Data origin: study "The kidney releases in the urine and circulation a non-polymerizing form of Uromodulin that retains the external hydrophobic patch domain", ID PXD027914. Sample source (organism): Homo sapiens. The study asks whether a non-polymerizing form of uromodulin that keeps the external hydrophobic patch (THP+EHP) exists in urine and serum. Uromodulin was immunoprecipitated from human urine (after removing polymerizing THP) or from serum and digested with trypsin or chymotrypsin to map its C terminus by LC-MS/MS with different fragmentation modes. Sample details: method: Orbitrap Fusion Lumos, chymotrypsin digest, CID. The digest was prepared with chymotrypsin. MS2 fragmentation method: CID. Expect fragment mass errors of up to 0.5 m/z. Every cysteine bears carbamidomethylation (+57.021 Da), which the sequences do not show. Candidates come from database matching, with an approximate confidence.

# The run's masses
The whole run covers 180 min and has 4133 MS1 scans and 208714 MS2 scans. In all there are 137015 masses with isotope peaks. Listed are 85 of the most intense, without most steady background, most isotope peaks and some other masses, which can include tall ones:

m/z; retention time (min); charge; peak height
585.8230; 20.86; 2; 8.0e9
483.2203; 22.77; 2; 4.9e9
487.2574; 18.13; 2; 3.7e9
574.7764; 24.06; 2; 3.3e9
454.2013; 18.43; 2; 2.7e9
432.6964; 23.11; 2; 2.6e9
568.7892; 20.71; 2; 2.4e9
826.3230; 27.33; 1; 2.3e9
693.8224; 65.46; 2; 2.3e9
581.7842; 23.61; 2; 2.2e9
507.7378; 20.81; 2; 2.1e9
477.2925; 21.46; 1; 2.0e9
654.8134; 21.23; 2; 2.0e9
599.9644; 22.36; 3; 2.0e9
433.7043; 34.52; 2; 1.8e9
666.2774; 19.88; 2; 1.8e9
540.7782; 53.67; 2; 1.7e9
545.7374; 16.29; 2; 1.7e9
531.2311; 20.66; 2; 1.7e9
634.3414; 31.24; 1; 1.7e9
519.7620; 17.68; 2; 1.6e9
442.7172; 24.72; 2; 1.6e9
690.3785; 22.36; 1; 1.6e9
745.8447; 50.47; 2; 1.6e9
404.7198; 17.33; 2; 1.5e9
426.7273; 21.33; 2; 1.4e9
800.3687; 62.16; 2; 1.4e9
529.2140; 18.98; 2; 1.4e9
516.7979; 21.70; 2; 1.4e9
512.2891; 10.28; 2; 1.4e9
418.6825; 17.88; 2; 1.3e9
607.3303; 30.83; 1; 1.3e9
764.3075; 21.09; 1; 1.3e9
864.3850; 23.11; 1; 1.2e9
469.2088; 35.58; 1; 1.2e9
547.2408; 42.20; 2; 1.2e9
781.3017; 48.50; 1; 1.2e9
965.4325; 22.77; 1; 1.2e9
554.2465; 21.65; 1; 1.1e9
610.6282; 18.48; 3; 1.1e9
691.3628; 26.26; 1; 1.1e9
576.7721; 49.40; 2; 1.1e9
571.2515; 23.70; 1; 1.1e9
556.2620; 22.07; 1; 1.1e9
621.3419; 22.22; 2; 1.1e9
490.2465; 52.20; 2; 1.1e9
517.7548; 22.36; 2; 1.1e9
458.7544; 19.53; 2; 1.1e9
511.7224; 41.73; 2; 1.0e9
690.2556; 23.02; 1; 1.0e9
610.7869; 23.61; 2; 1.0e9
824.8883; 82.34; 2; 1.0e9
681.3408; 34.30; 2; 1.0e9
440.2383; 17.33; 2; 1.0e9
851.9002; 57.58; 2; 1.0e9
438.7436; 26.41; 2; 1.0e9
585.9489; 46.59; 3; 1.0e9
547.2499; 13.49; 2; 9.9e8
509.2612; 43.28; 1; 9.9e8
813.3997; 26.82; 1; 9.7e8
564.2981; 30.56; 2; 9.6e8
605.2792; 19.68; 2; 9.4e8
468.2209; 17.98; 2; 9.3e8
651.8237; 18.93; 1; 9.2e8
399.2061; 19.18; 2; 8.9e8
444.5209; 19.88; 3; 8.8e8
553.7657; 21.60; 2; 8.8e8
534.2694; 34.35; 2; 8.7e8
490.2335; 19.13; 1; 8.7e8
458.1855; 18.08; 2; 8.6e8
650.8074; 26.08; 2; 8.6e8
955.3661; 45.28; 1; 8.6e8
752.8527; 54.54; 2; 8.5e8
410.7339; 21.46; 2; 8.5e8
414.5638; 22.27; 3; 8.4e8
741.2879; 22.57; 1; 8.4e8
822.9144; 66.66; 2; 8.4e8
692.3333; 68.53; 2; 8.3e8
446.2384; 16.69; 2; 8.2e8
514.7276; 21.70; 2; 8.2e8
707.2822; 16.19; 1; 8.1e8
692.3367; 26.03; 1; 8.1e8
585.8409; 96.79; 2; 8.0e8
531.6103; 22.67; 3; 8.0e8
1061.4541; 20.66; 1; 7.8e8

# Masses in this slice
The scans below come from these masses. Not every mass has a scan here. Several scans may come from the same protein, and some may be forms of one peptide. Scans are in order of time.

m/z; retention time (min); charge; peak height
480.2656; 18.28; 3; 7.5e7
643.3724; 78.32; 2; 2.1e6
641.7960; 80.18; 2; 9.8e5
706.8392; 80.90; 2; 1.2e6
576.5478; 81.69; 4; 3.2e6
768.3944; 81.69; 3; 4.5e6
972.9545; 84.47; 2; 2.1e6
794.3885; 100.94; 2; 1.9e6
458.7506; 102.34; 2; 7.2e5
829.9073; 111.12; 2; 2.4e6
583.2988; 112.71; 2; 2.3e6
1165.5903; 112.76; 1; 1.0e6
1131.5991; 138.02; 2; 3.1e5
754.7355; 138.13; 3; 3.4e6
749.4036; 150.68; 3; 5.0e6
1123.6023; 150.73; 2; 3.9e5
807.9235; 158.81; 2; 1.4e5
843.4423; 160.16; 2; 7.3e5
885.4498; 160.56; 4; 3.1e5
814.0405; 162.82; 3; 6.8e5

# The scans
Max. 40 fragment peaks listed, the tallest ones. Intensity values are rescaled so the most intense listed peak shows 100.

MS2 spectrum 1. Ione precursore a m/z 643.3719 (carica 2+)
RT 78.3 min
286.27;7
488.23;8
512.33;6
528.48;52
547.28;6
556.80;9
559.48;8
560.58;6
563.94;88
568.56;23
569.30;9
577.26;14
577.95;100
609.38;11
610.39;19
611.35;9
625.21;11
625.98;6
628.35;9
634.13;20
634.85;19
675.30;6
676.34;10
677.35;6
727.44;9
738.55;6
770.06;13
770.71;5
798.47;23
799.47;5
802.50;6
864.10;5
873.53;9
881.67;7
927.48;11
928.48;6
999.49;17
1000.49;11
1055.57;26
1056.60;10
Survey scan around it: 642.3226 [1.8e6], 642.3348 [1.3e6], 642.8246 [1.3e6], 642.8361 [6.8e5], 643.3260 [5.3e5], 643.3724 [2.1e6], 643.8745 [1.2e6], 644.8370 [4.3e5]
Annotated peaks:
- y4, 488.23
- y5, 559.48
- y8, 873.53
- b6, 628.35
- b7, 727.44
- b8, 798.47
- b9, 927.48
- b10, 1055.57
- b10^2, 528.48
- b6-H2O, 610.39
- a3, 286.27
- b11^2 or y11-H2O^2, 577.95
- b8 M+1, 799.47
- b9 M+1, 928.48
- b10 M+1, 1056.60
Top hit: LAEVSKVAEQVL
Match confidence: firm

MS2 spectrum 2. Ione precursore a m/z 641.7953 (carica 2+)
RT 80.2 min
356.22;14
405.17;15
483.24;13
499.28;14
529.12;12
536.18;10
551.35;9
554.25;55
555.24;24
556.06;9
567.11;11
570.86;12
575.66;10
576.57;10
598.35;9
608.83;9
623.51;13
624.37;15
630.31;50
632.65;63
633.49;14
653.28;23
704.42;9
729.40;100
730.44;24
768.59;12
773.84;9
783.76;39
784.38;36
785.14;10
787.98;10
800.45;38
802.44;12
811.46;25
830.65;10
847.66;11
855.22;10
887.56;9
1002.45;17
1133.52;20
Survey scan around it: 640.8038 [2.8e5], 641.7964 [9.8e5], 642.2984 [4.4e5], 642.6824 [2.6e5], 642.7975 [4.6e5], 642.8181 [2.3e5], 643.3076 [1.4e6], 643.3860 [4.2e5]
Annotated peaks:
- y4, 483.24
- y5, 554.25
- y6, 653.28
- y7, 784.38
- y8, 855.22
- b5, 499.28
- b6, 630.31
- b7, 729.40
- b8, 800.45
- b9, 887.56
- b10, 1002.45
- b11, 1133.52
- y5-H2O, 536.18
- prec-H2O^2, 632.65
- y5 M+1, 555.24
- b7 M+1, 730.44
Top hit: AKDLAMVASDMM
Match confidence: firm

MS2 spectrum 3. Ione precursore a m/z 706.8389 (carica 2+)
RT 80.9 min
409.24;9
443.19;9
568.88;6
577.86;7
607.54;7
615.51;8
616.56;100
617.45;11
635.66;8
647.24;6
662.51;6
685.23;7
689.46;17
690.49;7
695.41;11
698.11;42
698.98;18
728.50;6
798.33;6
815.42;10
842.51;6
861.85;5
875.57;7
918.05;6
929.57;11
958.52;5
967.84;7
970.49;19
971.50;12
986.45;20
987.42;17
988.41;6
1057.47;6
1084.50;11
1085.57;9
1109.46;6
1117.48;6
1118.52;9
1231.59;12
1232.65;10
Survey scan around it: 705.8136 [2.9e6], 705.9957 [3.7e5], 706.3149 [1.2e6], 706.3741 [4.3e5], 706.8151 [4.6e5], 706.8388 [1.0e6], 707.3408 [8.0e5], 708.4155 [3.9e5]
Annotated peaks:
- y3, 443.19
- y7, 815.42
- y8, 929.57
- y9, 1057.47
- b9, 970.49
- b10, 1084.50
- b11, 1231.59
- y7-NH3, 798.33
- prec-H2O^2, 698.11
- b9 M+1, 971.50
- b10 M+1, 1085.57
- b11 M+1, 1232.65
Top hit: IIEQNTDGVNFY
Match confidence: firm

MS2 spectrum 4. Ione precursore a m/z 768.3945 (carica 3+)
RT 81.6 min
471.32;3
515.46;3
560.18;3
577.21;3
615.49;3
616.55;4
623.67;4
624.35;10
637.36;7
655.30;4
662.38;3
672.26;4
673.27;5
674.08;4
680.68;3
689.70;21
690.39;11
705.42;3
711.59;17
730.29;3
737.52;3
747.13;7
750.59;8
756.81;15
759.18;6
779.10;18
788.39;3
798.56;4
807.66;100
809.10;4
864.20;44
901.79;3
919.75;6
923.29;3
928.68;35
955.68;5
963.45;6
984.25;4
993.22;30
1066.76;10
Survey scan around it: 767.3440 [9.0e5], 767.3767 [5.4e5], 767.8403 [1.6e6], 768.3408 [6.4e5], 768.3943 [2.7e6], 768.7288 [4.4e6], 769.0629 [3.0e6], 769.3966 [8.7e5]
Annotated peaks:
- y6, 788.39
- y10^2, 616.55
- y13^2, 779.10
- y14^2, 807.66
- y15^2, 864.20
- y16^2, 928.68
- y17^2, 993.22
- y18^2, 1066.76
- y18^3, 711.59
- b5, 577.21
- b6, 690.39
- b5-NH3, 560.18
- b6-H2O, 672.26
Top hit: GNFEEIGPLDSDLKPRKTTW
Match confidence: firm

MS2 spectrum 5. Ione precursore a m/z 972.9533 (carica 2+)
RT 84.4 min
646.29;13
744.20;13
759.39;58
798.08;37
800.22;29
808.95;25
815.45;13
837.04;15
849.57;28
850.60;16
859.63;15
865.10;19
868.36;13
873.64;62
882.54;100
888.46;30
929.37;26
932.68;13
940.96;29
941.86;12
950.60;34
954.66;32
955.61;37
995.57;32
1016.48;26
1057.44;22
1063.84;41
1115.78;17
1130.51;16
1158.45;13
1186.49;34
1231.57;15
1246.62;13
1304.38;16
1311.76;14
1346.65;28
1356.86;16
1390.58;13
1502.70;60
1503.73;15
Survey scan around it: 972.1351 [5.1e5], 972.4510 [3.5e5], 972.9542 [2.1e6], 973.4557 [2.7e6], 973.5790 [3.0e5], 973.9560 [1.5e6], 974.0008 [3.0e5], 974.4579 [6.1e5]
Against scan 3, the neutral mass is about 532.23 Da heavier. The peaks in common include scan 3's y7, y8 and y9. Moved by the same mass: scan 3's b9 to 1502.70 (b14 here).
Annotated peaks:
- y7, 815.45
- y8, 929.37
- y9, 1057.44
- y10, 1186.49
- b6, 646.29
- b7, 759.39
- b8, 888.46
- b9, 1016.48
- b10, 1130.51
- b11, 1231.57
- b12, 1346.65
- b14, 1502.70
- b15^2, 808.95
- b16^2, 882.54
- b14 M+1, 1503.73
Top hit: GKAEM(+15.99)IIEQNTDGVNFY
Match confidence: firm

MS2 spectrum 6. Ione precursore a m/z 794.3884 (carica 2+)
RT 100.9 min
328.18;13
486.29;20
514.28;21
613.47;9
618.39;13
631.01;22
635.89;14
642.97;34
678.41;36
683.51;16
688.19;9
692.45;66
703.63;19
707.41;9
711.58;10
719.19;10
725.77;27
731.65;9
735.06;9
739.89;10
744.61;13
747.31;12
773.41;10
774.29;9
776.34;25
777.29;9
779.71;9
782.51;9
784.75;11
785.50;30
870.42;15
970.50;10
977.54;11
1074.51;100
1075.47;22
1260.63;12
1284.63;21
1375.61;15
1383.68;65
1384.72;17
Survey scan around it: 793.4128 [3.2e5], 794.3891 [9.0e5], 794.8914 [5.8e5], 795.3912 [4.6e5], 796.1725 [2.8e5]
Annotated peaks:
- y5, 618.39
- y6, 747.31
- y8, 977.54
- y9, 1074.51
- y10, 1260.63
- y10^2, 631.01
- y11, 1375.61
- b3, 328.18
- b4, 514.28
- b8, 970.50
- b11, 1284.63
- b11^2, 642.97
- b12, 1383.68
- b12^2, 692.45
- a4, 486.29
- prec-H2O^2, 785.50
- y9 M+1, 1075.47
- b12 M+1, 1384.72
Top hit: VIDWPTEEGKEVW
Match confidence: firm

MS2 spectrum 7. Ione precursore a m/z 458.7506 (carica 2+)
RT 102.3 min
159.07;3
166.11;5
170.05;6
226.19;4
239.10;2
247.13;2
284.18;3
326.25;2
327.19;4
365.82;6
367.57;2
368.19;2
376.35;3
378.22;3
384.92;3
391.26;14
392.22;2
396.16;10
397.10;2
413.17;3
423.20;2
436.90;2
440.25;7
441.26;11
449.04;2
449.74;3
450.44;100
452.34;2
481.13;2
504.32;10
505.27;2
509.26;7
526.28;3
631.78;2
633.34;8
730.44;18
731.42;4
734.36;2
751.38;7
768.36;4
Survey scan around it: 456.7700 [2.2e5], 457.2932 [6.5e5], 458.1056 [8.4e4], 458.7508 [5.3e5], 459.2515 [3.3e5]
Annotated peaks:
- y1, 166.11
- y3, 391.26
- y4, 504.32
- y5, 633.34
- y6, 730.44
- y6^2, 365.82
- b2, 284.18
- b3, 413.17
- b4, 526.28
- b6, 751.38
- b3-NH3, 396.16
- b6-NH3, 734.36
- prec-H2O^2, 449.74
- y3 M+1, 392.22
- b3-NH3 M+1, 397.10
- y4 M+1, 505.27
- y6 M+1, 731.42
Top hit: WPELPKF
Match confidence: firm

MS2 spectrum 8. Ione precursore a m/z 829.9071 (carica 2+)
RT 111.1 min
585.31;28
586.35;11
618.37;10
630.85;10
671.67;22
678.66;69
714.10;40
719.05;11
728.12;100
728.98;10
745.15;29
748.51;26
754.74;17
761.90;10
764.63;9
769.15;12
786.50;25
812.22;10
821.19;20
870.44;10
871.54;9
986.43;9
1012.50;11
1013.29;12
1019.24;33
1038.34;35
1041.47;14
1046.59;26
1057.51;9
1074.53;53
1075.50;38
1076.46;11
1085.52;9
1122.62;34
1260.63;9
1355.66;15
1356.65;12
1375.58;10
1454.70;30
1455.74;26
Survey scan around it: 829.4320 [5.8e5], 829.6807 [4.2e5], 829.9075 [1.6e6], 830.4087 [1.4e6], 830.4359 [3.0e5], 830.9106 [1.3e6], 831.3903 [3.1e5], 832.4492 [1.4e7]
Against scan 6, this peptide measures about 71.04 Da heavier. Shared peaks include that scan's y5, y9, y10, y10^2 and y11. Shifted by that mass, divided by the ion's charge: that scan's b4 to 585.31 (b5 here), b8 to 1041.47 (b9 here), b11 to 1355.66 (b12 here), b11^2 to 678.66 (b12^2 here), b12 to 1454.70 (b13 here).
Annotated peaks:
- y5, 618.37
- y9, 1074.53
- y10, 1260.63
- y10^2, 630.85
- y11, 1375.58
- y12^2, 745.15
- b5, 585.31
- b9, 1041.47
- b12, 1355.66
- b12^2, 678.66
- b13, 1454.70
- b13^2, 728.12
- y9-NH3, 1057.51
- prec-H2O^2, 821.19
- b5 M+1, 586.35
- y9 M+1, 1075.50
- b12 M+1, 1356.65
- b13 M+1, 1455.74
Top hit: AVIDWPTEEGKEVW
Match confidence: firm

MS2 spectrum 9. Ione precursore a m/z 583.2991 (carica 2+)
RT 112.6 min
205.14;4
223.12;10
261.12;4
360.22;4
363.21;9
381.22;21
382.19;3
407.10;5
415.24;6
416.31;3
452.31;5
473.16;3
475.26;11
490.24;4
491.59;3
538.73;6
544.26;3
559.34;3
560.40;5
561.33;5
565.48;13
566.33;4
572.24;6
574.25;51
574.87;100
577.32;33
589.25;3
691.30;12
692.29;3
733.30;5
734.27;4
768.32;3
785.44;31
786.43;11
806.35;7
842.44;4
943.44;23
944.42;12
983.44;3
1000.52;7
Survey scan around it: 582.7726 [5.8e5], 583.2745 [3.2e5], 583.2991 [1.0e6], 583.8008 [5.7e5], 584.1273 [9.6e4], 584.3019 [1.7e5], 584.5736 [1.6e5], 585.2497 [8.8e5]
Annotated peaks:
- y2, 223.12
- y4, 381.22
- y6, 577.32
- y7, 691.30
- y8, 806.35
- b2, 261.12
- b3, 360.22
- b4, 475.26
- b5, 589.25
- b7, 785.44
- b8, 842.44
- b9, 943.44
- b10, 1000.52
- y2-H2O, 205.14
- y4-H2O, 363.21
- y6-H2O, 559.34
- b5-NH3, 572.24
- b7-NH3, 768.32
- b10-NH3, 983.44
- a5, 561.33
- prec-H2O^2, 574.25
- y4 M+1, 382.19
- y7 M+1, 692.29
- b7 M+1, 786.43
- b9 M+1, 944.42
Top hit: LFVDNPVGTGF
Match confidence: firm

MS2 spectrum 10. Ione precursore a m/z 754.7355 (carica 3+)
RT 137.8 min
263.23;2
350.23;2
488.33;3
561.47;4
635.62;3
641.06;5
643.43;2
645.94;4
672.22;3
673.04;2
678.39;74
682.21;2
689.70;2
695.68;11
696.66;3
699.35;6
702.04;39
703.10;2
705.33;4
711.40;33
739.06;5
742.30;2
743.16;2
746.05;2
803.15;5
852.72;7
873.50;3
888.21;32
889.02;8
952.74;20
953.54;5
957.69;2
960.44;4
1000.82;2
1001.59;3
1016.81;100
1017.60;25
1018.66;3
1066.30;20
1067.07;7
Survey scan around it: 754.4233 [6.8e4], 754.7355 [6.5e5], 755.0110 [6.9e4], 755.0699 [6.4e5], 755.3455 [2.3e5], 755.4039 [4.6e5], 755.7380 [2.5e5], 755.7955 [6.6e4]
Compared with scan 1, the neutral mass is about 976.46 Da heavier. Shared peaks include scan 1's y4 and y8. Shifted by that mass, divided by the ion's charge: that scan's b10^2 to 1016.81 (b19^2 here).
Annotated peaks:
- y4, 488.33
- y8, 873.50
- y12^2, 643.43
- b12^2, 645.94
- b13^2, 695.68
- b14^2, 739.06
- b15^2, 803.15
- b16^2, 852.72
- b17^2, 888.21
- b18^2, 952.74
- b19^2, 1016.81
- b19^3, 678.39
- b20^2, 1066.30
- b20^3, 711.40
- b9-NH3, 960.44
Top hit: SM(+15.99)SLLEDKGLAEVSKVAEQVL
Match confidence: firm

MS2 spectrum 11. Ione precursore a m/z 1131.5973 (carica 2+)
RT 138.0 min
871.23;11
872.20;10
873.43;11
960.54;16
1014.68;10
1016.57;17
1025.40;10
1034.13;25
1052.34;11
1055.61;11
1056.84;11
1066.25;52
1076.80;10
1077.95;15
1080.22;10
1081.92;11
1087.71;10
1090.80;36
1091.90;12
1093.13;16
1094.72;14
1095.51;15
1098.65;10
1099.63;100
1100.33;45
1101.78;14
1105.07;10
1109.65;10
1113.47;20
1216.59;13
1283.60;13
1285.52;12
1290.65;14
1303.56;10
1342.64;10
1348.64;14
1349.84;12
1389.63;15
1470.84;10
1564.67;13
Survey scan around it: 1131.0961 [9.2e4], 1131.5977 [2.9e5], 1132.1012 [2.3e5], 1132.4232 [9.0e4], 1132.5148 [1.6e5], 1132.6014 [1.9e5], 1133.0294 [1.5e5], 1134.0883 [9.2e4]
Annotated peaks:
- y8, 873.43
- y10, 1101.78
- y12, 1285.52
- y13, 1342.64
- y14, 1470.84
- y19^2, 1014.68
- b10, 1090.80
- b12, 1290.65
- b13, 1389.63
- b20^2, 1066.25
- b9-NH3, 960.54
- b10 M+1, 1091.90
Top hit: SM(+15.99)SLLEDKGLAEVSKVAEQVL
Match confidence: firm

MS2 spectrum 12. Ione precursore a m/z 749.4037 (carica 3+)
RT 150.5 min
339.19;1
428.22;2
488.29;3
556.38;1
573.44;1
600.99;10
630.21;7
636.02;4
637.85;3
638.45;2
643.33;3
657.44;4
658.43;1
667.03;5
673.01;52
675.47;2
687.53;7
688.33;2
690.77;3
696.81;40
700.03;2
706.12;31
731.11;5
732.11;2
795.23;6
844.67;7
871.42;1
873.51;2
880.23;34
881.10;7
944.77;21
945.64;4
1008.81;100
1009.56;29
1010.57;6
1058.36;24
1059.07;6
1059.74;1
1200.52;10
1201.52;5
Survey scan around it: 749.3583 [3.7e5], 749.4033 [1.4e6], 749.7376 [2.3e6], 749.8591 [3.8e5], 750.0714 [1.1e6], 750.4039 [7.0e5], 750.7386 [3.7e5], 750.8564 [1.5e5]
Against scan 10, this peptide measures about 16.00 Da lighter. Shared peaks include scan 10's y4 and y8. Shifted by that mass, divided by the ion's charge: that scan's b12^2 to 637.85, b13^2 to 687.53, b14^2 to 731.11, b15^2 to 795.23, b16^2 to 844.67.
Annotated peaks:
- y4, 488.29
- y8, 873.51
- b12^2, 637.85
- b13^2, 687.53
- b14^2, 731.11
- b15^2, 795.23
- b16^2, 844.67
- b17^2, 880.23
- b18^2, 944.77
- b18^3, 630.21
- b19^2, 1008.81
- b19^3, 673.01
- b20^2, 1058.36
- b20^3, 706.12
Top hit: SMSLLEDKGLAEVSKVAEQVL
Match confidence: firm

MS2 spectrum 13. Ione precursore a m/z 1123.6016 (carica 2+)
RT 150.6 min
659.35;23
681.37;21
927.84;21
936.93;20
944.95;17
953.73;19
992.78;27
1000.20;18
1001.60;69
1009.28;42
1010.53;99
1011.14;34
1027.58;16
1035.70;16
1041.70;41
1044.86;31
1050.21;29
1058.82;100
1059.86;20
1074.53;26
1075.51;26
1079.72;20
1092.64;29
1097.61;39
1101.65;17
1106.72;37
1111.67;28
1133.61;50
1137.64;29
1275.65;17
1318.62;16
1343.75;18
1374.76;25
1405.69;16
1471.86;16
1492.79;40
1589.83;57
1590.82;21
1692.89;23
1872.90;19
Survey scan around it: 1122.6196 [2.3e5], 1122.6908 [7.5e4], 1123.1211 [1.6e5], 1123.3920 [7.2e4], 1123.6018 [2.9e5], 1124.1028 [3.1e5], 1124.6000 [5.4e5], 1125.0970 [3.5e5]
Annotated peaks:
- y10, 1035.70
- y11, 1106.72
- b11, 1041.70
- b15, 1405.69
- b16, 1492.79
- b17, 1589.83
- y13-NH3, 1275.65
- y19-NH3, 1872.90
- b17 M+1, 1590.82
Top hit: GVTVREASPGSVAPPSPIPRGQS
Match confidence: fair

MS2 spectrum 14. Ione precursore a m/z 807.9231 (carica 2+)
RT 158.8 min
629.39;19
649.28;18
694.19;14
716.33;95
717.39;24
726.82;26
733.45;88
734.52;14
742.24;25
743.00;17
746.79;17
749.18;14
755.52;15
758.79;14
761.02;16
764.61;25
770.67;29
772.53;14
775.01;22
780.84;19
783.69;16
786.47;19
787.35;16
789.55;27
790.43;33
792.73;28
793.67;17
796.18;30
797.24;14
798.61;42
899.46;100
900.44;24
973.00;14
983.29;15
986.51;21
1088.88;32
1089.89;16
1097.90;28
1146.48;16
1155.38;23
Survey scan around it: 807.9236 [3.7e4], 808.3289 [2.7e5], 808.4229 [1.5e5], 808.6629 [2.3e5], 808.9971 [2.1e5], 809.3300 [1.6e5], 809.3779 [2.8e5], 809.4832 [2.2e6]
Annotated peaks:
- y6, 629.39
- y7, 716.33
- b8, 786.47
- b9, 899.46
- b10, 986.51
- prec-H2O^2, 798.61
- y7 M+1, 717.39
- b9 M+1, 900.44
Top hit: GVALGDSWISPVDSVL
Match confidence: tentative

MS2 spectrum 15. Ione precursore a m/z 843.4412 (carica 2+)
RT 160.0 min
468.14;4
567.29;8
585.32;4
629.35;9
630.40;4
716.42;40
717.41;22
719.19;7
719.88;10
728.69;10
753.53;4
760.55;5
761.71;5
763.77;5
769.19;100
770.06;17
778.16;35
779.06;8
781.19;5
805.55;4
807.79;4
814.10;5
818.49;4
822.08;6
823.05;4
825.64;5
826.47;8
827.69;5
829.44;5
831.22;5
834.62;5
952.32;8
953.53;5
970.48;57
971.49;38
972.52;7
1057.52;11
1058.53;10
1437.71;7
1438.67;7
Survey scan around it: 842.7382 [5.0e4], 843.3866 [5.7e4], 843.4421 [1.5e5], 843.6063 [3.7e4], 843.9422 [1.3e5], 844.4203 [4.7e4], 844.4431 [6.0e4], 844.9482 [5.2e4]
Annotated peaks:
- y6, 629.35
- y7, 716.42
- b10, 970.48
- b11, 1057.52
- b7-NH3, 567.29
- b10-H2O, 952.32
- b15-H2O, 1437.71
- prec-H2O^2, 834.62
- y6 M+1, 630.40
- y7 M+1, 717.41
- b10 M+1, 971.49
Top hit: AGVALGDSWISPVDSVL
Match confidence: tentative

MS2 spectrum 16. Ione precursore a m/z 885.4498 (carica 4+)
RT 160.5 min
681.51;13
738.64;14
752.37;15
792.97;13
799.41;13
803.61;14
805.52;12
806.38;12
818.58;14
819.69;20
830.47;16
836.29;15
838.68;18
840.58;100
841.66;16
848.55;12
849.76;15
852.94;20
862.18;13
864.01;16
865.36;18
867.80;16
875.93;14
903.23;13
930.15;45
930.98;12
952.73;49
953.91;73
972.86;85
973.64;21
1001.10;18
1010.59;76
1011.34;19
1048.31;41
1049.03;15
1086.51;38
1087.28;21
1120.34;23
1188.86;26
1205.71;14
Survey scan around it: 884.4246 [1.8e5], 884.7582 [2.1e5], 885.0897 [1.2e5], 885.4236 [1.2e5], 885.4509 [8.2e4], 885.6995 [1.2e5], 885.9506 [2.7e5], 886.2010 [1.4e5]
Annotated peaks:
- y6, 681.51
- y7, 752.37
- y15^2, 818.58
- b14^2, 738.64
- b16^2, 838.68
- b17^2, 903.23
- b18^2, 952.73
- b19^2, 1001.10
- b26^3, 930.15
- b27^3, 953.91
- b28^3, 972.86
- b29^3, 1010.59
- b30^3, 1048.31
- b21^2 or b31^3, 1086.51
Top hit: AVHQEGNKNVGLDIEAEVPAVKDMLEAGILDTY
Match confidence: good

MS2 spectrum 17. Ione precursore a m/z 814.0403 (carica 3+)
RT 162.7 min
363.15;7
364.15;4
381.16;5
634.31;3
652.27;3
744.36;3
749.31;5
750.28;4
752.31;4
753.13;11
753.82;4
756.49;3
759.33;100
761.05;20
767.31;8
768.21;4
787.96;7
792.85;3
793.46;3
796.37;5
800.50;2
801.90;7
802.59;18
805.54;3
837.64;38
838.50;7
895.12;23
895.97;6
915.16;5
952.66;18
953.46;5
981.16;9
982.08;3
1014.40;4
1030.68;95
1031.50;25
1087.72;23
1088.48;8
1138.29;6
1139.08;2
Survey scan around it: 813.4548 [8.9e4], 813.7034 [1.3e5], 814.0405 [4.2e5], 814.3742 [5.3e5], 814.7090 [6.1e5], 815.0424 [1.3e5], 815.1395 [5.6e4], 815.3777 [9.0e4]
Annotated peaks:
- y3, 381.16
- y6, 652.27
- y7, 767.31
- b7, 744.36
- b13^2, 752.31
- b14^2, 787.96
- b15^2, 837.64
- b16^2, 895.12
- b17^2, 952.66
- b18^2, 981.16
- b19^2, 1030.68
- b20^2, 1087.72
- b21^2, 1138.29
- b21^3, 759.33
- y3-H2O, 363.15
- y6-H2O, 634.31
- y7-H2O, 749.31
- y7 M+1, 768.21
Top hit: RGSTDNLMDDIERAVDDGVNTF
Match confidence: good

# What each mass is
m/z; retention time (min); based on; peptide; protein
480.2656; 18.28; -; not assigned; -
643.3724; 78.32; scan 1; LAEVSKVAEQVL; SCPEP1
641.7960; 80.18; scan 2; AKDLAMVASDMM; SCPEP1
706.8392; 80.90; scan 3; IIEQNTDGVNFY; SCPEP1
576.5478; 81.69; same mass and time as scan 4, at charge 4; GNFEEIGPLDSDLKPRKTTW; SCPEP1
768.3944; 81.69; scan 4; GNFEEIGPLDSDLKPRKTTW; SCPEP1
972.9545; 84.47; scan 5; GKAEM(+15.99)IIEQNTDGVNFY; SCPEP1
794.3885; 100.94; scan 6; VIDWPTEEGKEVW; SCPEP1
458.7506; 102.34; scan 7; WPELPKF; SCPEP1
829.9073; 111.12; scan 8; AVIDWPTEEGKEVW; SCPEP1
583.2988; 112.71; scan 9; LFVDNPVGTGF; SCPEP1
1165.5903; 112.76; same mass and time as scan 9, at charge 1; LFVDNPVGTGF; SCPEP1
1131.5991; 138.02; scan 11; SM(+15.99)SLLEDKGLAEVSKVAEQVL; SCPEP1
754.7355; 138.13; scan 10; SM(+15.99)SLLEDKGLAEVSKVAEQVL; SCPEP1
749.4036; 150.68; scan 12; SMSLLEDKGLAEVSKVAEQVL; SCPEP1
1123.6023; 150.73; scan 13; GVTVREASPGSVAPPSPIPRGQS (uncertain); -
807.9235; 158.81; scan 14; GVALGDSWISPVDSVL (uncertain); SCPEP1, if the peptide is right
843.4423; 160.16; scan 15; AGVALGDSWISPVDSVL (uncertain); SCPEP1, if the peptide is right
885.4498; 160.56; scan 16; AVHQEGNKNVGLDIEAEVPAVKDMLEAGILDTY; CCT8
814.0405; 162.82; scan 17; RGSTDNLMDDIERAVDDGVNTF; CCT8

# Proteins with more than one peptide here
- Scans 1, 2, 3, 4, 5, 6, 7, 8, 9, 10, 11 and 12: 10 peptides of Retinoid-inducible serine carboxypeptidase (SCPEP1, Q9HB40). These scans cover residues 27-40, 86-105, 112-122, 132-143, 218-238, 254-270 and 388-394 of its 452 residues. Scans 14 and 15 may belong here too.
- Scans 16 and 17: 2 peptides of T-complex protein 1 subunit theta (CCT8, P50990). These scans cover residues 378-399 and 469-501 of its 548 residues.